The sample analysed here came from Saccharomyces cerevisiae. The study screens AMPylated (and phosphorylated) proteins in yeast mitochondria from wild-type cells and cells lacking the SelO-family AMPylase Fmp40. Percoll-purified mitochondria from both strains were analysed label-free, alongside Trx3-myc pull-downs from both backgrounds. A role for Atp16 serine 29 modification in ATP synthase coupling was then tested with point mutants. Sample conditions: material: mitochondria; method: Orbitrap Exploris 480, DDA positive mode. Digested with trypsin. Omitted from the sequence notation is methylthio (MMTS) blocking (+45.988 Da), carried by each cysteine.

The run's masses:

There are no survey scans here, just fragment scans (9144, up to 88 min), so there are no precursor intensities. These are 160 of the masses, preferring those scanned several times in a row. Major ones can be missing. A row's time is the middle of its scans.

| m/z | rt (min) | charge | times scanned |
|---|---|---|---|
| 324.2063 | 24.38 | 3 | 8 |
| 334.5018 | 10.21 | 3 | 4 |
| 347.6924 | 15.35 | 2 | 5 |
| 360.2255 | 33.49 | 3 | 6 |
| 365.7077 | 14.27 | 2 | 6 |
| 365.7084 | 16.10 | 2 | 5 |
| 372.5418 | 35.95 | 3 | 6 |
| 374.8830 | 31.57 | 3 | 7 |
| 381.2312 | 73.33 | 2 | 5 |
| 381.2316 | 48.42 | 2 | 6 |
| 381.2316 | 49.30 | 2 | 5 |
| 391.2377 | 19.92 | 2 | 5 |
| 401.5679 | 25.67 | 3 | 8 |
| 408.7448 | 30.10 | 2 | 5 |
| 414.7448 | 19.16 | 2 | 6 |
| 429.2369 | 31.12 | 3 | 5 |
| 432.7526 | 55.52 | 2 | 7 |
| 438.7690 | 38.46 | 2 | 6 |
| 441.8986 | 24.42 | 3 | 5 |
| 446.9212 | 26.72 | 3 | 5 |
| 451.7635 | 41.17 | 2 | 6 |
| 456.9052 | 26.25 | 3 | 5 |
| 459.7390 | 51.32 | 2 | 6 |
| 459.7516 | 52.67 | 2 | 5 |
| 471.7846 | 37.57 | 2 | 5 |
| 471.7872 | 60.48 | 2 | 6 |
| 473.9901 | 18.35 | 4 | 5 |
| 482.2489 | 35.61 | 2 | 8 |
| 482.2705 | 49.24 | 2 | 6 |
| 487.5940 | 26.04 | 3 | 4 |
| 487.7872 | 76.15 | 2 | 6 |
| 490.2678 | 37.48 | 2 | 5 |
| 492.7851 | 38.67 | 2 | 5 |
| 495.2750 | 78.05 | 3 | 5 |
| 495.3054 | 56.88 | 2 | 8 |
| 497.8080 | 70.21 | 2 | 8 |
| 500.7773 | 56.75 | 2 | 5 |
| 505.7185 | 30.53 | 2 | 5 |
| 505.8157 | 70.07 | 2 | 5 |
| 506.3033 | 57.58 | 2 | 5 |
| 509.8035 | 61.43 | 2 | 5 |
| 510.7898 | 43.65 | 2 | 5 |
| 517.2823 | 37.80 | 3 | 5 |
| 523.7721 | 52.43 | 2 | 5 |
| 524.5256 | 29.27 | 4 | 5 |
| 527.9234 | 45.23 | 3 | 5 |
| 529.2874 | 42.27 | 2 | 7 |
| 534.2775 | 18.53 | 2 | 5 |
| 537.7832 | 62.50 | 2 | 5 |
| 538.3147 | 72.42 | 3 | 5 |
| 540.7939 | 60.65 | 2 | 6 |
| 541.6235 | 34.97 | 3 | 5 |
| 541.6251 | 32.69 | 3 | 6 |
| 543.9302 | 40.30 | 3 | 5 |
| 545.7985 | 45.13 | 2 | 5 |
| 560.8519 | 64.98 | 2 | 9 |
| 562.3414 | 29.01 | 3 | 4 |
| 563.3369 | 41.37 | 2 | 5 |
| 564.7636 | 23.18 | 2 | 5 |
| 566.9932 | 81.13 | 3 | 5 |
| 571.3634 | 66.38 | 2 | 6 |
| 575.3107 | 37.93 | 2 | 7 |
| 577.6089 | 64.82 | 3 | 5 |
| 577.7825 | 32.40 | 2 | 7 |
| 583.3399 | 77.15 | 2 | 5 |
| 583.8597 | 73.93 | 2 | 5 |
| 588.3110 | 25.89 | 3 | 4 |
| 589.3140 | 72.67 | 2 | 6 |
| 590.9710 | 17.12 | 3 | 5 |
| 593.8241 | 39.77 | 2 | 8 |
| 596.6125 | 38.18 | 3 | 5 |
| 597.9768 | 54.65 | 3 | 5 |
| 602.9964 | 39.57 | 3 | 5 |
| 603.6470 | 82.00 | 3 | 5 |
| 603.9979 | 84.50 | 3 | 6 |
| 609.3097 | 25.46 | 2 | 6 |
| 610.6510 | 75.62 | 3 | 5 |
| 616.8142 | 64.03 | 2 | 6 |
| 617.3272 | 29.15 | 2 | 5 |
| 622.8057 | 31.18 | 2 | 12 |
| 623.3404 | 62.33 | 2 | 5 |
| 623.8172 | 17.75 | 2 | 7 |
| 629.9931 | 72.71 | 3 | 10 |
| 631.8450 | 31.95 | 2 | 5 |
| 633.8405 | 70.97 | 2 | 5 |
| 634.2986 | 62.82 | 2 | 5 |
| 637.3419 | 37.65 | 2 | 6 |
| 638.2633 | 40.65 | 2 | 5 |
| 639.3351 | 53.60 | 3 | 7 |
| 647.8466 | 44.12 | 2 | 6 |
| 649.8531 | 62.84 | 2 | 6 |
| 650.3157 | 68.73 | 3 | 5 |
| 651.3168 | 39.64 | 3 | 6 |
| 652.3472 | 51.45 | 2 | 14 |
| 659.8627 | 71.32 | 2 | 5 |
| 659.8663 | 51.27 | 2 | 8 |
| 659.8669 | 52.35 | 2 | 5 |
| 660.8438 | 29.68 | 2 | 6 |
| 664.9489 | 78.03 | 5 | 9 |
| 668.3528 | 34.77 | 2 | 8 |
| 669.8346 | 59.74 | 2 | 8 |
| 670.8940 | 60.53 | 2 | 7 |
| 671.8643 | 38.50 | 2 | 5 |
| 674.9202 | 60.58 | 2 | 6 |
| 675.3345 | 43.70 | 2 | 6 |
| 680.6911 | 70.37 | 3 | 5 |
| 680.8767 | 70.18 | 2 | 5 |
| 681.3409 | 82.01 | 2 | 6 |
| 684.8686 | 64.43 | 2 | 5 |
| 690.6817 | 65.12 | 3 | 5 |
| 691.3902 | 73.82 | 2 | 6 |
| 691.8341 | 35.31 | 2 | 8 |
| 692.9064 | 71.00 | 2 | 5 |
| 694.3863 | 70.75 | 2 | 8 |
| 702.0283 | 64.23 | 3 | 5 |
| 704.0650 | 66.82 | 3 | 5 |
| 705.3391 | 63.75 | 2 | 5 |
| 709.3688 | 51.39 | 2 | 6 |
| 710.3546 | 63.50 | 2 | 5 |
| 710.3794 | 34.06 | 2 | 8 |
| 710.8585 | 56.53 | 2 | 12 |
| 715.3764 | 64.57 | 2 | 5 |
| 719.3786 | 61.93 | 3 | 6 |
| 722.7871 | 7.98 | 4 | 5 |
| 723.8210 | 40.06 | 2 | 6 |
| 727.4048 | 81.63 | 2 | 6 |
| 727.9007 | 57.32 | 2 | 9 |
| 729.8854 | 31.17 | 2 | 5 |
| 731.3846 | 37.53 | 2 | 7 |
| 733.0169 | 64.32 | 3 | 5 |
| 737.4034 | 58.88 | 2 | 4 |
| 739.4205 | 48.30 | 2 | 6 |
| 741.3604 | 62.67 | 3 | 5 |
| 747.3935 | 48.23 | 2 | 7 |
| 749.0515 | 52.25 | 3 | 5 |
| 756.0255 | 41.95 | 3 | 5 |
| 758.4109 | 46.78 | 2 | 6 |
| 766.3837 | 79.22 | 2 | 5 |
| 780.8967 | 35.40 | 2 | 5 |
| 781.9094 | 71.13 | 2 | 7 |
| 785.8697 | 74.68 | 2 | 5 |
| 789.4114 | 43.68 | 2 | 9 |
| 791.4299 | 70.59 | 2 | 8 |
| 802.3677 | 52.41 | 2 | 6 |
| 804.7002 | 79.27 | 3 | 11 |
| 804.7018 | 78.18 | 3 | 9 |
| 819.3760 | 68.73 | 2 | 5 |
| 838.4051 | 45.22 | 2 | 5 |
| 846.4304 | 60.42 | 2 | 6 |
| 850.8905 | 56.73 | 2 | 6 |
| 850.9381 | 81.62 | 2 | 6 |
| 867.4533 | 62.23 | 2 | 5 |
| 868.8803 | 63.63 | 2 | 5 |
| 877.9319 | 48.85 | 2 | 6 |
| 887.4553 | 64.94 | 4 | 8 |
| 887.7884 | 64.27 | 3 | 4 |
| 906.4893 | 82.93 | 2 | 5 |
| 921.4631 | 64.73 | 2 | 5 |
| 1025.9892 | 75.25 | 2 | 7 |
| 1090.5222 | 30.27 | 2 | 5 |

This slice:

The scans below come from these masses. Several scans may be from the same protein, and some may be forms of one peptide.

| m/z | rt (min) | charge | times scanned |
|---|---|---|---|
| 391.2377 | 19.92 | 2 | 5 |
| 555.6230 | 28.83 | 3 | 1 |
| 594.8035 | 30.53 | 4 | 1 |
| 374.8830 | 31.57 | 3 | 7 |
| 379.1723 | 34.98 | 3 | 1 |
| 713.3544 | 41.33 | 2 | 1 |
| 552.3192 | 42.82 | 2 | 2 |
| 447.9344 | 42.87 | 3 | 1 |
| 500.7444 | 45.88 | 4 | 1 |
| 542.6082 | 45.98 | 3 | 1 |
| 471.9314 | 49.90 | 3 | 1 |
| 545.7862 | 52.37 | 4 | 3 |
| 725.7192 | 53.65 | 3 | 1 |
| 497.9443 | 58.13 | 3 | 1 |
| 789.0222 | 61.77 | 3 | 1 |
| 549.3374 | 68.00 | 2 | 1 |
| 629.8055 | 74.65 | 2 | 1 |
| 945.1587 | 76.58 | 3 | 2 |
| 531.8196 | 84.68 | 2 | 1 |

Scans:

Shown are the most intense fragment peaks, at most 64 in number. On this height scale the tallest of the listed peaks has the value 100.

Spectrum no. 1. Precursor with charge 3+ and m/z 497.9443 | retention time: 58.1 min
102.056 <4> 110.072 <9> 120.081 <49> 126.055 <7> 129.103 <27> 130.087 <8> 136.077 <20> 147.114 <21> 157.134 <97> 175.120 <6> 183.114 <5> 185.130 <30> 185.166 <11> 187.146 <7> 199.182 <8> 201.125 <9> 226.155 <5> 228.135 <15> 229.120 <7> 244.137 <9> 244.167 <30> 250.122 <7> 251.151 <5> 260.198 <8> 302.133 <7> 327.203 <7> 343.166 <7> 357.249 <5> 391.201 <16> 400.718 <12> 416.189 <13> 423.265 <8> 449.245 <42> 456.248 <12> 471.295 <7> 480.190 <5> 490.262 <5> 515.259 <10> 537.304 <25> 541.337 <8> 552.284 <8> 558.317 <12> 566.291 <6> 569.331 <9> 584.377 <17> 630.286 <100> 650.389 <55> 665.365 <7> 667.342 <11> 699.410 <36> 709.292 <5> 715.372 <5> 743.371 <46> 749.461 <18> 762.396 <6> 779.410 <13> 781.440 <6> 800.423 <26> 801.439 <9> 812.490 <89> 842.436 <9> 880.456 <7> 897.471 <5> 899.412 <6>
Annotation: 147.114 [y1], 260.198 [y2], 423.265 [y3], 537.304 [y4], 650.389 [y5], 749.461 [y6], 416.189 [b4], 515.259 [b5], 630.286 [b6], 743.371 [b7], 842.436 [b8], 129.103 [y1-18], 130.087 [y1-17], 715.372 [a7], 327.203 [internal-VIN], 391.201 [internal-INY], 136.077 [Y immonium]
Peptide call: SRGDVDLVINYLK
Certainty: near certain
Protein: Potassium-activated aldehyde dehydrogenase, mitochondrial (ALD4, P46367)

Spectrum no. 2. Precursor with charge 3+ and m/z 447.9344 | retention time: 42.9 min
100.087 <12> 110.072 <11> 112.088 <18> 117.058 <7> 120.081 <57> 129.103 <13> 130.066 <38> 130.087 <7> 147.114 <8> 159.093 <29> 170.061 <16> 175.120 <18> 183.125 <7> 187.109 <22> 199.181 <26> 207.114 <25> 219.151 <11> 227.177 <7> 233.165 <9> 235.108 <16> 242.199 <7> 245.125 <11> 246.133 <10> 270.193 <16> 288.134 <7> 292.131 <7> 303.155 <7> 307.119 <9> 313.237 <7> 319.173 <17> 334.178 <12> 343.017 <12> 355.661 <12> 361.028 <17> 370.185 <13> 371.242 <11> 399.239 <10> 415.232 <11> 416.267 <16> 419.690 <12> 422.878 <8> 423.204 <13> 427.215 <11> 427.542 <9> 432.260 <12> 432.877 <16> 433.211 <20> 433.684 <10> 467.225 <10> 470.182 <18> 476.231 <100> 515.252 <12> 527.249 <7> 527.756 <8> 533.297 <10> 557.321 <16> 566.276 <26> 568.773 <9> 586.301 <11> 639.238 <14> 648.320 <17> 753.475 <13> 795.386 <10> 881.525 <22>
Annotation: 147.114 [y1], 753.475 [y7], 881.525 [y9], 227.177 [b2], 129.103 [y1-18], 130.087 [y1-17], 199.181 [a2], 120.081 [F immonium]
Peptide call: LLSFGAGPNPLKK
Certainty: very likely
Protein: MIOREX complex component 2 (COQ11, Q05892)

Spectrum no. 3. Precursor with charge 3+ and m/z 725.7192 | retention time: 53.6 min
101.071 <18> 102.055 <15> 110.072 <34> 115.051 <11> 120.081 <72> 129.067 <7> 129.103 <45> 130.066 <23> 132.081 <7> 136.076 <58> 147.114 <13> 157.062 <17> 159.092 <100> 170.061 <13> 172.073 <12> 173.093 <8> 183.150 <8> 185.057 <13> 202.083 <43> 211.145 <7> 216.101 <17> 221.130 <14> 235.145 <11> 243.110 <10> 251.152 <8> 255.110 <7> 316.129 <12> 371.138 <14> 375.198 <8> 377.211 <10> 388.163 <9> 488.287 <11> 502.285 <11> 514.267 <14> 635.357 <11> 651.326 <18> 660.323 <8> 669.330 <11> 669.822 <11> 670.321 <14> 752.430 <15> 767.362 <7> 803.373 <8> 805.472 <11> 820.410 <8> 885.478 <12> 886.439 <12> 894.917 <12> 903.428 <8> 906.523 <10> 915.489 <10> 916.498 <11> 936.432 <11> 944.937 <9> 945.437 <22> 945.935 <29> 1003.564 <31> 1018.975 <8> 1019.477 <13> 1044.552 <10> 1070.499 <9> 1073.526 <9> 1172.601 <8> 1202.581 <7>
Annotation: 147.114 [y1], 375.198 [y3], 488.287 [y4], 635.357 [y5], 805.472 [y7], 906.523 [y8], 1003.564 [y9], 502.285 [y9^2], 752.430 [b7], 915.489 [b8], 1044.552 [b9], 1172.601 [b10], 129.103 [y1-18], 514.267 [b9-17^2], 101.071 [Q immonium], 102.055 [E immonium], 120.081 [F immonium], 136.076 [Y immonium], 916.498 [b8 M+1]
Peptide call: KLPNGLEYEQPTGLFINNK
Certainty: near certain
Protein: Potassium-activated aldehyde dehydrogenase, mitochondrial (ALD4, P46367)

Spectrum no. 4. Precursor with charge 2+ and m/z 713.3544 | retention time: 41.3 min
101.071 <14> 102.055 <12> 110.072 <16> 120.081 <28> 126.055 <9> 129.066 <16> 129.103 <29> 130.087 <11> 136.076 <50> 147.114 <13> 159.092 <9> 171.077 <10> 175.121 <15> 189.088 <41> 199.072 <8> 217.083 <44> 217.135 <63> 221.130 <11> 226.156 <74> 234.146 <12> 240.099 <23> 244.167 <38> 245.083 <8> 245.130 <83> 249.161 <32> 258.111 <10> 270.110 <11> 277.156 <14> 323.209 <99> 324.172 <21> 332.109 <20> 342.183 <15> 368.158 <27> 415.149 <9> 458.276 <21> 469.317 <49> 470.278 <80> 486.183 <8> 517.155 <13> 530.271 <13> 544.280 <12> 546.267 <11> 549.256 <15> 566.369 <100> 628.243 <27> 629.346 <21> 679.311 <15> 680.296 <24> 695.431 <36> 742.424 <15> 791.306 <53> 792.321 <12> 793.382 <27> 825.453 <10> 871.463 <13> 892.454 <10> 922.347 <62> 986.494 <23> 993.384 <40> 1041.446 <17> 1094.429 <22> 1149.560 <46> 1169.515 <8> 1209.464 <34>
Annotation: 175.121 [y1], 530.271 [y5], 629.346 [y6], 742.424 [y7], 871.463 [y8], 986.494 [y9], 1149.560 [y10], 277.156 [b2], 342.183 [y3-17], 249.161 [a2], 102.055 [E immonium], 136.076 [Y immonium]
Peptide call: IYYDEIVNGSPR
Certainty: very likely
Protein: Large ribosomal subunit protein bL28m (MRPL24, P36525)

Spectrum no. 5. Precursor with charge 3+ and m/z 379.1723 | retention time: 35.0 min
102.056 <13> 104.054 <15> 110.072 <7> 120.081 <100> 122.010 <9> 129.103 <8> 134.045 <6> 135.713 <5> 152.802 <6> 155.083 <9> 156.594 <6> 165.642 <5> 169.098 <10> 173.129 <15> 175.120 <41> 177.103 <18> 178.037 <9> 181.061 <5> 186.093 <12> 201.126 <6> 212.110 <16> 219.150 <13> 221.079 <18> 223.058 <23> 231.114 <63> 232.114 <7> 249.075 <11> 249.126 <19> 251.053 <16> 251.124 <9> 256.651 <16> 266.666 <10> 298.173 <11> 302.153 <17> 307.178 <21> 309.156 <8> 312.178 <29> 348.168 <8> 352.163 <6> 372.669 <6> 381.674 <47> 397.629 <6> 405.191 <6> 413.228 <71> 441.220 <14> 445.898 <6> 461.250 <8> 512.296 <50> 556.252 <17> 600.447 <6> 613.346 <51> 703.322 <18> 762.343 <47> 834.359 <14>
Annotation: 175.120 [y1], 312.178 [y2], 156.594 [y2^2], 441.220 [y3], 556.252 [y4], 703.322 [y5], 352.163 [y5^2], 834.359 [y6], 155.083 [b2], 302.153 [b3], 212.110 [y3-18^2], 102.056 [E immonium], 104.054 [M immonium], 110.072 [H immonium], 120.081 [F immonium]
Peptide call: PGFMFDEHR
Certainty: near certain
Protein: MIOREX complex component 2 (COQ11, Q05892)

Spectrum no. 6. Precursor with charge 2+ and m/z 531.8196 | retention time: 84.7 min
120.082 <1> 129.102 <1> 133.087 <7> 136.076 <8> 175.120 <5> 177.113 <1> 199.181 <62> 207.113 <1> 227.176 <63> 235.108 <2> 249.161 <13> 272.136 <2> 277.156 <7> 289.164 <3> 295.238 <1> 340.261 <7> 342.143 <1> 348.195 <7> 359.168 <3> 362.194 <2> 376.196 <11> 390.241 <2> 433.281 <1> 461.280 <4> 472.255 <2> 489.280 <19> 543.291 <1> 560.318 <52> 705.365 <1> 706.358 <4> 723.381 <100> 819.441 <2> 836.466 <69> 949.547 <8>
Annotation: none made
Peptide call: no reliable match

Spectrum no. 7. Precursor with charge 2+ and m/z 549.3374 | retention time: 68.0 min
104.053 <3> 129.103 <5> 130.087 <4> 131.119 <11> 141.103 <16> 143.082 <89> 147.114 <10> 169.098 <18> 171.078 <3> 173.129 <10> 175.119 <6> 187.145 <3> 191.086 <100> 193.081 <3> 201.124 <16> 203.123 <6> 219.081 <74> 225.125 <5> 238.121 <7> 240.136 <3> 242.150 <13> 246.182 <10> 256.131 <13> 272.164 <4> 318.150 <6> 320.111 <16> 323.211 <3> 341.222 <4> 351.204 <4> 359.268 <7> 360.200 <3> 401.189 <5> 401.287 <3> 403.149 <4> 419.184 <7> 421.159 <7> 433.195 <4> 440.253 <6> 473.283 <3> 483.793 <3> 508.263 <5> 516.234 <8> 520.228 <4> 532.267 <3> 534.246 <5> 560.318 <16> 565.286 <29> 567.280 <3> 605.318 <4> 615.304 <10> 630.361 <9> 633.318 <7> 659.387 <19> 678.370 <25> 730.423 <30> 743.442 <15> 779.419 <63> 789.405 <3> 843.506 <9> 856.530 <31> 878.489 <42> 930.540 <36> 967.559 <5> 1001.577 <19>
Annotation: 175.119 [y1], 401.287 [y3], 630.361 [y5], 743.442 [y6], 856.530 [y7], 242.150 [b2], 967.559 [y8-17], 483.793 [y8-18^2], 225.125 [b2-17]
Peptide call: LQLLNDLIR
Certainty: likely
Protein: MIOREX complex component 2 (COQ11, Q05892), if the peptide is right

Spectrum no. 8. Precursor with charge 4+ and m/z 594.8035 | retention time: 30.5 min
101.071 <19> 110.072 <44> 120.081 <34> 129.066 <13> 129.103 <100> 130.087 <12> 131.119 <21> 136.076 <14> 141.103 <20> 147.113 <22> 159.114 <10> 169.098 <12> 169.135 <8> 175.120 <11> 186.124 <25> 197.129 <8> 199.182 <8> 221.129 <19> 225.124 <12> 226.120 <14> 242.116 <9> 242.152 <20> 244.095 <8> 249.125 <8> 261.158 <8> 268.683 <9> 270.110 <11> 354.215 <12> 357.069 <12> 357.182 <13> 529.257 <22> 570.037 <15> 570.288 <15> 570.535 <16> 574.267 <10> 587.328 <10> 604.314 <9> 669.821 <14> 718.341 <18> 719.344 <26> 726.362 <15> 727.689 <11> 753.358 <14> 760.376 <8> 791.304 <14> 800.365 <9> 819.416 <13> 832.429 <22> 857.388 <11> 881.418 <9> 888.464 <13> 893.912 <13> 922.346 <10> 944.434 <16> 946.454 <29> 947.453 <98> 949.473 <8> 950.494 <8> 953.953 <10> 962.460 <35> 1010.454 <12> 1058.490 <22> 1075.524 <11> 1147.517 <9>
Annotation: 147.113 [y1], 261.158 [y2], 753.358 [y6], 881.418 [y7], 1010.454 [y8], 1147.517 [y9], 574.267 [y9^2], 800.365 [y13^2], 857.388 [y14^2], 962.460 [y16^2], 570.037 [y20^4], 197.129 [b2], 129.103 [y1-18], 130.087 [y1-17], 953.953 [y16-17^2], 949.473 [b17-17^2], 169.135 [a2], 226.120 [internal-PAG], 354.215 [internal-PAGK], 101.071 [Q immonium], 110.072 [H immonium], 120.081 [F immonium], 136.076 [Y immonium], 570.288 [y20^4 M+1], 570.535 [y20^4 M+2]
Peptide call: VPAGKPLNSFAFHEQYQNSNK
Certainty: very likely
Protein: Inorganic pyrophosphatase, mitochondrial (PPA2, P28239)

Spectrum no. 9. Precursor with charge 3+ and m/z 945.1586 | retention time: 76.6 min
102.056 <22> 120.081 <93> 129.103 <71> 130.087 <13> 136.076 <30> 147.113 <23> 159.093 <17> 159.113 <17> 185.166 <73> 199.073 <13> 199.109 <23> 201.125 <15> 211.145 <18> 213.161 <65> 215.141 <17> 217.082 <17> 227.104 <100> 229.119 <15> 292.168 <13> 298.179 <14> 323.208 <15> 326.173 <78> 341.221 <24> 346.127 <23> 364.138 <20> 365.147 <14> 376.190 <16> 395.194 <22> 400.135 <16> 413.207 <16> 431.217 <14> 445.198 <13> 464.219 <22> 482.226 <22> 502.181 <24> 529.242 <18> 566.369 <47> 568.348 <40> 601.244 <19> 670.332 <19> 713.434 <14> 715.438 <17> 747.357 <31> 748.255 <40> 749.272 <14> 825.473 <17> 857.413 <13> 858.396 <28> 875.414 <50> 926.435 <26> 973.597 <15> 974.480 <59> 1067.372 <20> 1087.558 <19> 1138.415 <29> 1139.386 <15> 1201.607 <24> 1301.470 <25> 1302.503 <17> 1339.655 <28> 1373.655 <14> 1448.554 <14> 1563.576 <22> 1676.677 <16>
Annotation: none made
Peptide call: no peptide assigned

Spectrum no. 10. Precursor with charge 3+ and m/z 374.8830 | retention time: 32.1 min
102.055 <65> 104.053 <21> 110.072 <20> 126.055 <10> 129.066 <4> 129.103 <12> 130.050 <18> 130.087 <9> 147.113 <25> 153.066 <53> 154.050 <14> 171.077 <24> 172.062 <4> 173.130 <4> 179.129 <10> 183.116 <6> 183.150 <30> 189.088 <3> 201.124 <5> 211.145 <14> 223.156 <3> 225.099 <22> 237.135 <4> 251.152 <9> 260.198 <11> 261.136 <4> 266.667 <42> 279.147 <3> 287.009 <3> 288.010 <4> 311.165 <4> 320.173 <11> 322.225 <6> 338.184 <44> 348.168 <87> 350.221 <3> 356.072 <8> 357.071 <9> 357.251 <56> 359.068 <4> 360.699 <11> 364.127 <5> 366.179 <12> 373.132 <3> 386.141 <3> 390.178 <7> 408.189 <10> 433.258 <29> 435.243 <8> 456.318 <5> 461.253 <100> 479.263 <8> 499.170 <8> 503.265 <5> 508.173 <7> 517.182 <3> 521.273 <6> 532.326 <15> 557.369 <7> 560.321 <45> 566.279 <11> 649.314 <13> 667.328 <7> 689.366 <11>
Annotation: 147.113 [y1], 260.198 [y2], 357.251 [y3], 179.129 [y3^2], 456.318 [y4], 557.369 [y5], 225.099 [b2], 338.184 [b3], 566.279 [b5], 667.328 [b6], 129.103 [y1-18], 130.087 [y1-17], 320.173 [b3-18], 649.314 [b6-18], 104.053 [M immonium], 110.072 [H immonium]
Peptide call: SHLPMTVPIK
Certainty: near certain
Protein: Potassium-activated aldehyde dehydrogenase, mitochondrial (ALD4, P46367)

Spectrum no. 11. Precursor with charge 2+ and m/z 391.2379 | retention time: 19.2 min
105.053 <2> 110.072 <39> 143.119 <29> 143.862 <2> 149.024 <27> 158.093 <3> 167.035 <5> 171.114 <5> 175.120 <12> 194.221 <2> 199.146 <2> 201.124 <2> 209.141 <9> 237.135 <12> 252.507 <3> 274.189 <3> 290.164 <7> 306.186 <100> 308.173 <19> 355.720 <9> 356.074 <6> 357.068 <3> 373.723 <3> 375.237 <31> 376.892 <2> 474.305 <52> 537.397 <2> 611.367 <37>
Annotation: 175.120 [y1], 274.189 [y2], 375.237 [y3], 474.305 [y4], 611.367 [y5], 306.186 [y5^2], 355.720 [y6^2], 171.114 [b2], 308.173 [b3], 158.093 [y1-17], 290.164 [b3-18], 143.119 [a2], 201.124 [internal-VT], 209.141 [internal-VH-28], 237.135 [internal-VH], 110.072 [H immonium]
Peptide call: AVHVTVR
Certainty: near certain
Protein: Large ribosomal subunit protein uL5A (RPL11A, P0C0W9) (or a close relative)

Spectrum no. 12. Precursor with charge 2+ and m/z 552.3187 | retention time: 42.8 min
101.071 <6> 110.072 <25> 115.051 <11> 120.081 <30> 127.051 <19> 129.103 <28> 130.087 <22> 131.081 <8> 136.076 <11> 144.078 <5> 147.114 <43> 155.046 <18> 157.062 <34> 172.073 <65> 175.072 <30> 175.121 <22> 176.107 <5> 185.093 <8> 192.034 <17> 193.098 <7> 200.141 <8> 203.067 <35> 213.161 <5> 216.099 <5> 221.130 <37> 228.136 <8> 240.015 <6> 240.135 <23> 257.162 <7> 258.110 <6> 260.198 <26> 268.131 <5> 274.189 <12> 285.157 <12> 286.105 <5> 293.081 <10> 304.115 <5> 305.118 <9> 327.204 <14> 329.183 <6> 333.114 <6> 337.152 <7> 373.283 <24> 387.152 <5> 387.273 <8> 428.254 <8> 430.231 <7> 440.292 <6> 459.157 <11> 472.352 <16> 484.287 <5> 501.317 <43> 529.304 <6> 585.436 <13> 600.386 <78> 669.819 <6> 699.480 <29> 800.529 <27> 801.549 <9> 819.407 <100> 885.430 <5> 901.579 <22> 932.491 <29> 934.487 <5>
Annotation: 147.114 [y1], 260.198 [y2], 373.283 [y3], 472.352 [y4], 585.436 [y5], 699.480 [y6], 800.529 [y7], 901.579 [y8], 203.067 [b2], 304.115 [b3], 129.103 [y1-18], 130.087 [y1-17], 286.105 [b3-18], 387.152 [b4-18], 175.072 [a2], 327.204 [internal-NLV], 329.183 [internal-TNL], 428.254 [internal-TNLV], 430.231 [internal-TTNL], 440.292 [internal-NLVI]
Peptide call: SDTTNLVILK
Certainty: near certain
Protein: Small ribosomal subunit protein mS47 (EHD3, P28817)

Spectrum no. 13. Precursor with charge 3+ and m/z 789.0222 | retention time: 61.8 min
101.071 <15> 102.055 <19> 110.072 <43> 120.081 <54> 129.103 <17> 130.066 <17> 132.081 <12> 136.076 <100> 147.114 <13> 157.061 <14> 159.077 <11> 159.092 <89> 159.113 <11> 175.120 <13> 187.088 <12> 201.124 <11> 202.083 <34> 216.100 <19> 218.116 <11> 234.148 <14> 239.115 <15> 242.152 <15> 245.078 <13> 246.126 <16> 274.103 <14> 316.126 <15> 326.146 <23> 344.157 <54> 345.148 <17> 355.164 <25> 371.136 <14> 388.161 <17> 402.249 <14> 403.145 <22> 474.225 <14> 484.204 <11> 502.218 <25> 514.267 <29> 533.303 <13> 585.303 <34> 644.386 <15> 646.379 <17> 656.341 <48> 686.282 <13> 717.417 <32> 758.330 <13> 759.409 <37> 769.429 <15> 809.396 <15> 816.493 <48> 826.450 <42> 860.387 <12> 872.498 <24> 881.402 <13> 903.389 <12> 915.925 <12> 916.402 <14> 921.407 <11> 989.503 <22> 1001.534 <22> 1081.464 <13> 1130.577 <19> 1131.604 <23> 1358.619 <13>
Annotation: 344.157 [y3], 514.267 [y5], 585.303 [y6], 656.341 [y7], 769.429 [y8], 826.450 [y9], 989.503 [y10], 159.077 [b2], 274.103 [b3], 403.145 [b4], 502.218 [b5], 860.387 [b8], 326.146 [y3-18], 484.204 [b5-18], 474.225 [a5], 242.152 [internal-GLA], 102.055 [E immonium], 110.072 [H immonium], 136.076 [Y immonium]
Peptide call: SADEVINMANDSEYGLAAGIHTS
Certainty: near certain
Protein: Potassium-activated aldehyde dehydrogenase, mitochondrial (ALD4, P46367)

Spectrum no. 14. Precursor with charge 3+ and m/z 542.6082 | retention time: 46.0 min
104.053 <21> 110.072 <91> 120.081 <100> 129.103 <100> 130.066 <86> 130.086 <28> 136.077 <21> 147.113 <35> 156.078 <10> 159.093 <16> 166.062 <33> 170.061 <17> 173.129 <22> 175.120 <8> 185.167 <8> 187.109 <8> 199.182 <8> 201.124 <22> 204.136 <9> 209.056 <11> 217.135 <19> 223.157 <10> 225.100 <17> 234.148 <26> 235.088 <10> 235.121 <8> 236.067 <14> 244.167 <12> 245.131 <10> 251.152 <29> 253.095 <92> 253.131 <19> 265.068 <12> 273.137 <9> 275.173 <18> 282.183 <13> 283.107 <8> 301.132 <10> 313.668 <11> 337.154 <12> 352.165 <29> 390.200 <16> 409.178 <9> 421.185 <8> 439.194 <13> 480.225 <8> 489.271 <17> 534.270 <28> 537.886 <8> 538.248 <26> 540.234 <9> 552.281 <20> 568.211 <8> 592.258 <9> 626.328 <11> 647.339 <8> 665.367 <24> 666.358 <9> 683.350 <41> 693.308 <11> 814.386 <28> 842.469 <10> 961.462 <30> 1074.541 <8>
Annotation: 147.113 [y1], 204.136 [y2], 275.173 [y3], 390.200 [y4], 489.271 [y5], 626.328 [y6], 313.668 [y6^2], 683.350 [y7], 814.386 [y8], 961.462 [y9], 1074.541 [y10], 253.095 [b2], 352.165 [b3], 439.194 [b4], 552.281 [b5], 665.367 [b6], 129.103 [y1-18], 130.086 [y1-17], 187.109 [y2-17], 235.088 [b2-18], 421.185 [b4-18], 534.270 [b5-18], 225.100 [a2], 173.129 [internal-SL-28], 201.124 [internal-SL], 104.053 [M immonium], 110.072 [H immonium], 120.081 [F immonium]
Peptide call: DHVSLIFMGHVDAGK
Certainty: near certain
Protein: Eukaryotic peptide chain release factor GTP-binding subunit (SUP35, P05453)

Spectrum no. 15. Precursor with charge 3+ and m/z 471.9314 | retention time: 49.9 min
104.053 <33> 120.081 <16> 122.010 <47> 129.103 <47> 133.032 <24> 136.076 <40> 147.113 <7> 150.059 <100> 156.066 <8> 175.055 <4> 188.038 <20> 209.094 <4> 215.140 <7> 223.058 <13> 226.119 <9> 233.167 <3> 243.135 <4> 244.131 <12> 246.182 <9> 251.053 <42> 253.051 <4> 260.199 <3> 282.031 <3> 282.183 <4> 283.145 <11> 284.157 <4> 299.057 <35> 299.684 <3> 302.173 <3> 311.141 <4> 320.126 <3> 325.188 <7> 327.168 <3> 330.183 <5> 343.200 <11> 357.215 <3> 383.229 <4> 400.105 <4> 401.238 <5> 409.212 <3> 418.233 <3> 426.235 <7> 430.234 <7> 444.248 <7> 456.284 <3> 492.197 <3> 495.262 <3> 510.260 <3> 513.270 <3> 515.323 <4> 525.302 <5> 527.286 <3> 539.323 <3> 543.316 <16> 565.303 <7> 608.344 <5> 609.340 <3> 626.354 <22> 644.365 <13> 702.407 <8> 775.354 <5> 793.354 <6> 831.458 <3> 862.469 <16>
Annotation: 147.113 [y1], 246.182 [y2], 418.233 [y4], 565.303 [y5], 862.469 [y8], 311.141 [b2], 325.188 [b5^2], 527.286 [b9^2], 129.103 [y1-18], 343.200 [y3-18], 543.316 [y10-18^2], 283.145 [a2], 320.126 [internal-FGD], 120.081 [F immonium], 136.076 [Y immonium]
Peptide call: YFIKPTVFGDVK
Certainty: very likely
Protein: Potassium-activated aldehyde dehydrogenase, mitochondrial (ALD4, P46367)

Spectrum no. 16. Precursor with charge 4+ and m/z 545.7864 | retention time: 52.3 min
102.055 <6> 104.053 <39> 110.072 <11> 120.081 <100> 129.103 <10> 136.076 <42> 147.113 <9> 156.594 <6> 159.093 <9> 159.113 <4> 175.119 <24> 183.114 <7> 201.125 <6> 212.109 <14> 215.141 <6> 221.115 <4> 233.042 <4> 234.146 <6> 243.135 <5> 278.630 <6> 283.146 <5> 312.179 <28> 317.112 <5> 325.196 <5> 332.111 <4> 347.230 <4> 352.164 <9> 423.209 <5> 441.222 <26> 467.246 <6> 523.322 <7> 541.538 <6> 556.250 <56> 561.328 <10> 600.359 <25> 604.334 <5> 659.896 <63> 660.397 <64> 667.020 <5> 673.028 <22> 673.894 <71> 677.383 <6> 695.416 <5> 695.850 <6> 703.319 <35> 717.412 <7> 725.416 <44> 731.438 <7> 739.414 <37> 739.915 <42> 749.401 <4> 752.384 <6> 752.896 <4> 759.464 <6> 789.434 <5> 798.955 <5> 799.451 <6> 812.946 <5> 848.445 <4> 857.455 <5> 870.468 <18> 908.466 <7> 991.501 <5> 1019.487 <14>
Against scan 5, this peptide measures about 1044.62 Da heavier. The peaks in common include that scan's y1, y2, y2^2, y3, y4, y5 and y5^2.
Annotation: 175.119 [y1], 312.179 [y2], 156.594 [y2^2], 441.222 [y3], 221.115 [y3^2], 556.250 [y4], 278.630 [y4^2], 703.319 [y5], 352.164 [y5^2], 695.850 [y11^2], 752.384 [y12^2], 857.455 [y14^2], 673.028 [y16^3], 467.246 [b3], 677.383 [b5], 523.322 [b8^2], 600.359 [b10^2], 673.894 [b11^2], 739.414 [b12^2], 812.946 [b13^2], 870.468 [b14^2], 423.209 [y3-18], 212.109 [y3-18^2], 848.445 [y14-18^2], 283.146 [a2], 541.538 [p-17^4], 102.055 [E immonium], 104.053 [M immonium], 110.072 [H immonium], 120.081 [F immonium], 136.076 [Y immonium], 739.915 [b12^2 M+1]
Peptide call: YFRPIIVRPGFMFDEHR
Certainty: near certain
Protein: MIOREX complex component 2 (COQ11, Q05892)

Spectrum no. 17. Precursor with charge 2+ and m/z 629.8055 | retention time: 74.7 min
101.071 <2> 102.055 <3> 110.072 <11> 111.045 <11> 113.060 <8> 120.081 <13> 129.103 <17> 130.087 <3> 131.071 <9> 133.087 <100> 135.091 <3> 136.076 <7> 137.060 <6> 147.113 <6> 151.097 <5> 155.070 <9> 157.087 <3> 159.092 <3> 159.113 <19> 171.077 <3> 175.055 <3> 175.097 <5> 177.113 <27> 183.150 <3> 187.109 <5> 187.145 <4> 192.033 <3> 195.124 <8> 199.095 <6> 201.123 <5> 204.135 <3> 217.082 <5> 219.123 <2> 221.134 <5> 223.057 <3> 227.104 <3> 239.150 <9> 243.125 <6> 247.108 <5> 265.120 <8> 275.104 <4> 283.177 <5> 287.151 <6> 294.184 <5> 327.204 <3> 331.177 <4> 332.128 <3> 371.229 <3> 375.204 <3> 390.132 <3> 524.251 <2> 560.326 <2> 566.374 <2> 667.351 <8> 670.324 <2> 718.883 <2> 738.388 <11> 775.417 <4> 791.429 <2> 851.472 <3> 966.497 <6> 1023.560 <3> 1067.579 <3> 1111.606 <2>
Annotation: 147.113 [y1], 294.184 [y2], 667.351 [y5], 738.388 [y6], 851.472 [y7], 966.497 [y8], 129.103 [y1-18], 130.087 [y1-17], 275.104 [b2-18], 390.132 [b3-18], 102.055 [a1], 265.120 [a2], 120.081 [F immonium], 136.076 [Y immonium]
Peptide call: EYDLAMEIFK
Certainty: near certain
Protein: MIOREX complex component 1 (MRX1, P40050)

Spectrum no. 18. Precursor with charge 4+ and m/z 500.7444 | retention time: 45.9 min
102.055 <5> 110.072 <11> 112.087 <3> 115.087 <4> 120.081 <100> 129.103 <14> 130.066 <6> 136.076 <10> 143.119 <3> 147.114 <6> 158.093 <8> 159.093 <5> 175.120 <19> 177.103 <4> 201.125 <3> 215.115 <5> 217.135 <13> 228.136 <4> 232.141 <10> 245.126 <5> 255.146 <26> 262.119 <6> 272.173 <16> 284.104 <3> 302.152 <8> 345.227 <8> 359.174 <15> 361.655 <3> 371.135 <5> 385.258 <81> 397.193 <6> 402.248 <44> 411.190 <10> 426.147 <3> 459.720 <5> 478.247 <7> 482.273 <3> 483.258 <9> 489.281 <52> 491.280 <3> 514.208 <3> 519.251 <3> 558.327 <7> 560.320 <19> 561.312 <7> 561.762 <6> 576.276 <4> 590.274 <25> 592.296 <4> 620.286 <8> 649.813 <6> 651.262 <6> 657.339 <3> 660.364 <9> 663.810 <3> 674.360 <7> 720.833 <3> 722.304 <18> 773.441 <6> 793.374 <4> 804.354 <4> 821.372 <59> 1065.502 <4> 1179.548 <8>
Annotation: 175.120 [y1], 232.141 [y2], 345.227 [y3], 402.248 [y4], 489.281 [y5], 560.320 [y6], 674.360 [y7], 514.208 [b4], 651.262 [b5], 722.304 [b6], 361.655 [b6^2], 821.372 [b7], 411.190 [b7^2], 459.720 [b8^2], 1065.502 [b9], 561.762 [b10^2], 1179.548 [b11], 590.274 [b11^2], 663.810 [b12^2], 720.833 [b13^2], 158.093 [y1-17], 215.115 [y2-17], 657.339 [y7-17], 804.354 [b7-17], 793.374 [a7], 228.136 [internal-GLG], 262.119 [internal-FN], 302.152 [internal-PFG], 359.174 [internal-PFGG], 620.286 [internal-PFGGFN], 110.072 [H immonium], 112.087 [R-17 immonium], 120.081 [F immonium]
Peptide call: NDFHHAVPFGGFNASGLGR
Certainty: near certain
Protein: Potassium-activated aldehyde dehydrogenase, mitochondrial (ALD4, P46367)

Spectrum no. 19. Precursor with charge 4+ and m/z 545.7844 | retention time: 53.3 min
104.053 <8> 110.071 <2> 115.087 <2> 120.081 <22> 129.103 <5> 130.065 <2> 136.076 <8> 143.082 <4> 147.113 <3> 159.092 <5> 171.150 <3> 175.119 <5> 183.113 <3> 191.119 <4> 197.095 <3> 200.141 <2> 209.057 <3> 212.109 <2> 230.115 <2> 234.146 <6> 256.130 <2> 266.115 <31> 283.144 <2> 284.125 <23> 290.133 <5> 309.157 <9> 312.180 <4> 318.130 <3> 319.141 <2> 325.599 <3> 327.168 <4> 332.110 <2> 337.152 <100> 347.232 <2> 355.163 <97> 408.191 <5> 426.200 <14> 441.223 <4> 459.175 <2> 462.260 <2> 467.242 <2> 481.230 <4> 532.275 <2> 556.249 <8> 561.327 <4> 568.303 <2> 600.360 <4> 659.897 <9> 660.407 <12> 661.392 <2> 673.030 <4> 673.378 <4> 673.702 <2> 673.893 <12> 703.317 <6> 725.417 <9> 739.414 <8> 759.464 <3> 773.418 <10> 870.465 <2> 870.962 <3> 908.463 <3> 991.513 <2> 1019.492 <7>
Same precursor as scan 16. Recurring here: that scan's b12^2, b14^2, y1, y2, y3, y4, y5 and y16^3.
Annotation: 175.119 [y1], 312.180 [y2], 441.223 [y3], 556.249 [y4], 703.317 [y5], 673.030 [y16^3], 467.242 [b3], 600.360 [b10^2], 673.893 [b11^2], 739.414 [b12^2], 870.465 [b14^2], 212.109 [y3-18^2], 283.144 [a2], 104.053 [M immonium], 110.071 [H immonium], 120.081 [F immonium], 136.076 [Y immonium], 870.962 [b14^2 M+1]
Peptide call: YFRPIIVRPGFMFDEHR
Certainty: near certain
Protein: MIOREX complex component 2 (COQ11, Q05892)

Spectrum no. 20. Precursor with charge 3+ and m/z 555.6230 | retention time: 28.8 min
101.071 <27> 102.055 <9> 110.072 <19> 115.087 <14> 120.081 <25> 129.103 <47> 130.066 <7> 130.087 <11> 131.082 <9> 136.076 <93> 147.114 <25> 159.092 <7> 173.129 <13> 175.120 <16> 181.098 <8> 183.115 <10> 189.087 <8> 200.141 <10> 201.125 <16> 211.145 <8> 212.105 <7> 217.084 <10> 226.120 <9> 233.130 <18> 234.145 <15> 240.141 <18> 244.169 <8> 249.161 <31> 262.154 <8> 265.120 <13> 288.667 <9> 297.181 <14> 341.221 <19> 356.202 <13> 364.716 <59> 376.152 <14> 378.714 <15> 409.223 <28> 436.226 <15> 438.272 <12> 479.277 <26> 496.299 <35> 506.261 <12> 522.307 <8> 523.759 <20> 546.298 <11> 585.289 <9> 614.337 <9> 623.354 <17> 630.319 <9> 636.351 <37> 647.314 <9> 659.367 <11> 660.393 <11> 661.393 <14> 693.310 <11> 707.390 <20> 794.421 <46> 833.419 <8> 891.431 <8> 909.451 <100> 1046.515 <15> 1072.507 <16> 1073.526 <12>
Annotation: 175.120 [y1], 262.154 [y2], 409.223 [y3], 522.307 [y4], 636.351 [y5], 707.390 [y6], 794.421 [y7], 909.451 [y8], 1072.507 [y9], 585.289 [y10^2], 496.299 [b4], 297.181 [b5^2], 378.714 [b6^2], 436.226 [b7^2], 891.431 [y8-18], 479.277 [b4-17], 240.141 [b4-17^2], 288.667 [b5-17^2], 506.261 [b9-18^2], 212.105 [internal-PN], 376.152 [internal-PYD], 120.081 [F immonium], 136.076 [Y immonium]
Peptide call: RKPNPYDSANIFSR
Certainty: near certain
Protein: Metal resistance protein YCF1 (YCF1, P39109)

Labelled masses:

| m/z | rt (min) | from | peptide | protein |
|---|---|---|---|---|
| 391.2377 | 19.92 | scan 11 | AVHVTVR | RPL11A (or a close relative) |
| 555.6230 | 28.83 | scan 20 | RKPNPYDSANIFSR | YCF1 |
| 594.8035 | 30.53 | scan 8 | VPAGKPLNSFAFHEQYQNSNK | PPA2 |
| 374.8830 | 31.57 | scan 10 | SHLPMTVPIK | ALD4 |
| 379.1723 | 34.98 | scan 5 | PGFMFDEHR | COQ11 |
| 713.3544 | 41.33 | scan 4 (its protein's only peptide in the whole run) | IYYDEIVNGSPR | MRPL24 (rests on one peptide) |
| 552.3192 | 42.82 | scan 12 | SDTTNLVILK | EHD3 |
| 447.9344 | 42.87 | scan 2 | LLSFGAGPNPLKK | COQ11 |
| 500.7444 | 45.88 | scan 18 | NDFHHAVPFGGFNASGLGR | ALD4 |
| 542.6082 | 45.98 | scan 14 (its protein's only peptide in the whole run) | DHVSLIFMGHVDAGK | SUP35 (rests on one peptide) |
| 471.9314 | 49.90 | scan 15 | YFIKPTVFGDVK | ALD4 |
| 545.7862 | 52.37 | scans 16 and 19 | YFRPIIVRPGFMFDEHR | COQ11 |
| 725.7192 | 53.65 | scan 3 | KLPNGLEYEQPTGLFINNK | ALD4 |
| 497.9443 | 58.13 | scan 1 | SRGDVDLVINYLK | ALD4 |
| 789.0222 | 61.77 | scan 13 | SADEVINMANDSEYGLAAGIHTS | ALD4 |
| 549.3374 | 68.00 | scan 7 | LQLLNDLIR (uncertain) | COQ11, if the peptide is right |
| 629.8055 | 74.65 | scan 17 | EYDLAMEIFK | MRX1 |
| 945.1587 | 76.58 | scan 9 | unknown | - |
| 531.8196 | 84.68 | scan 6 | unknown | - |

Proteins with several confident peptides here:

- Scans 1, 3, 10, 13, 15 and 18: 6 peptides of Potassium-activated aldehyde dehydrogenase, mitochondrial (ALD4, P46367). These scans cover residues 25-52, 141-153, 401-412, 434-456 and 479-497 of its 519 residues.
- Scans 2, 5, 16 and 19: 3 peptides of MIOREX complex component 2 (COQ11, Q05892). These scans cover residues 105-117 and 192-208 of its 277 residues. Scan 7 may belong here too.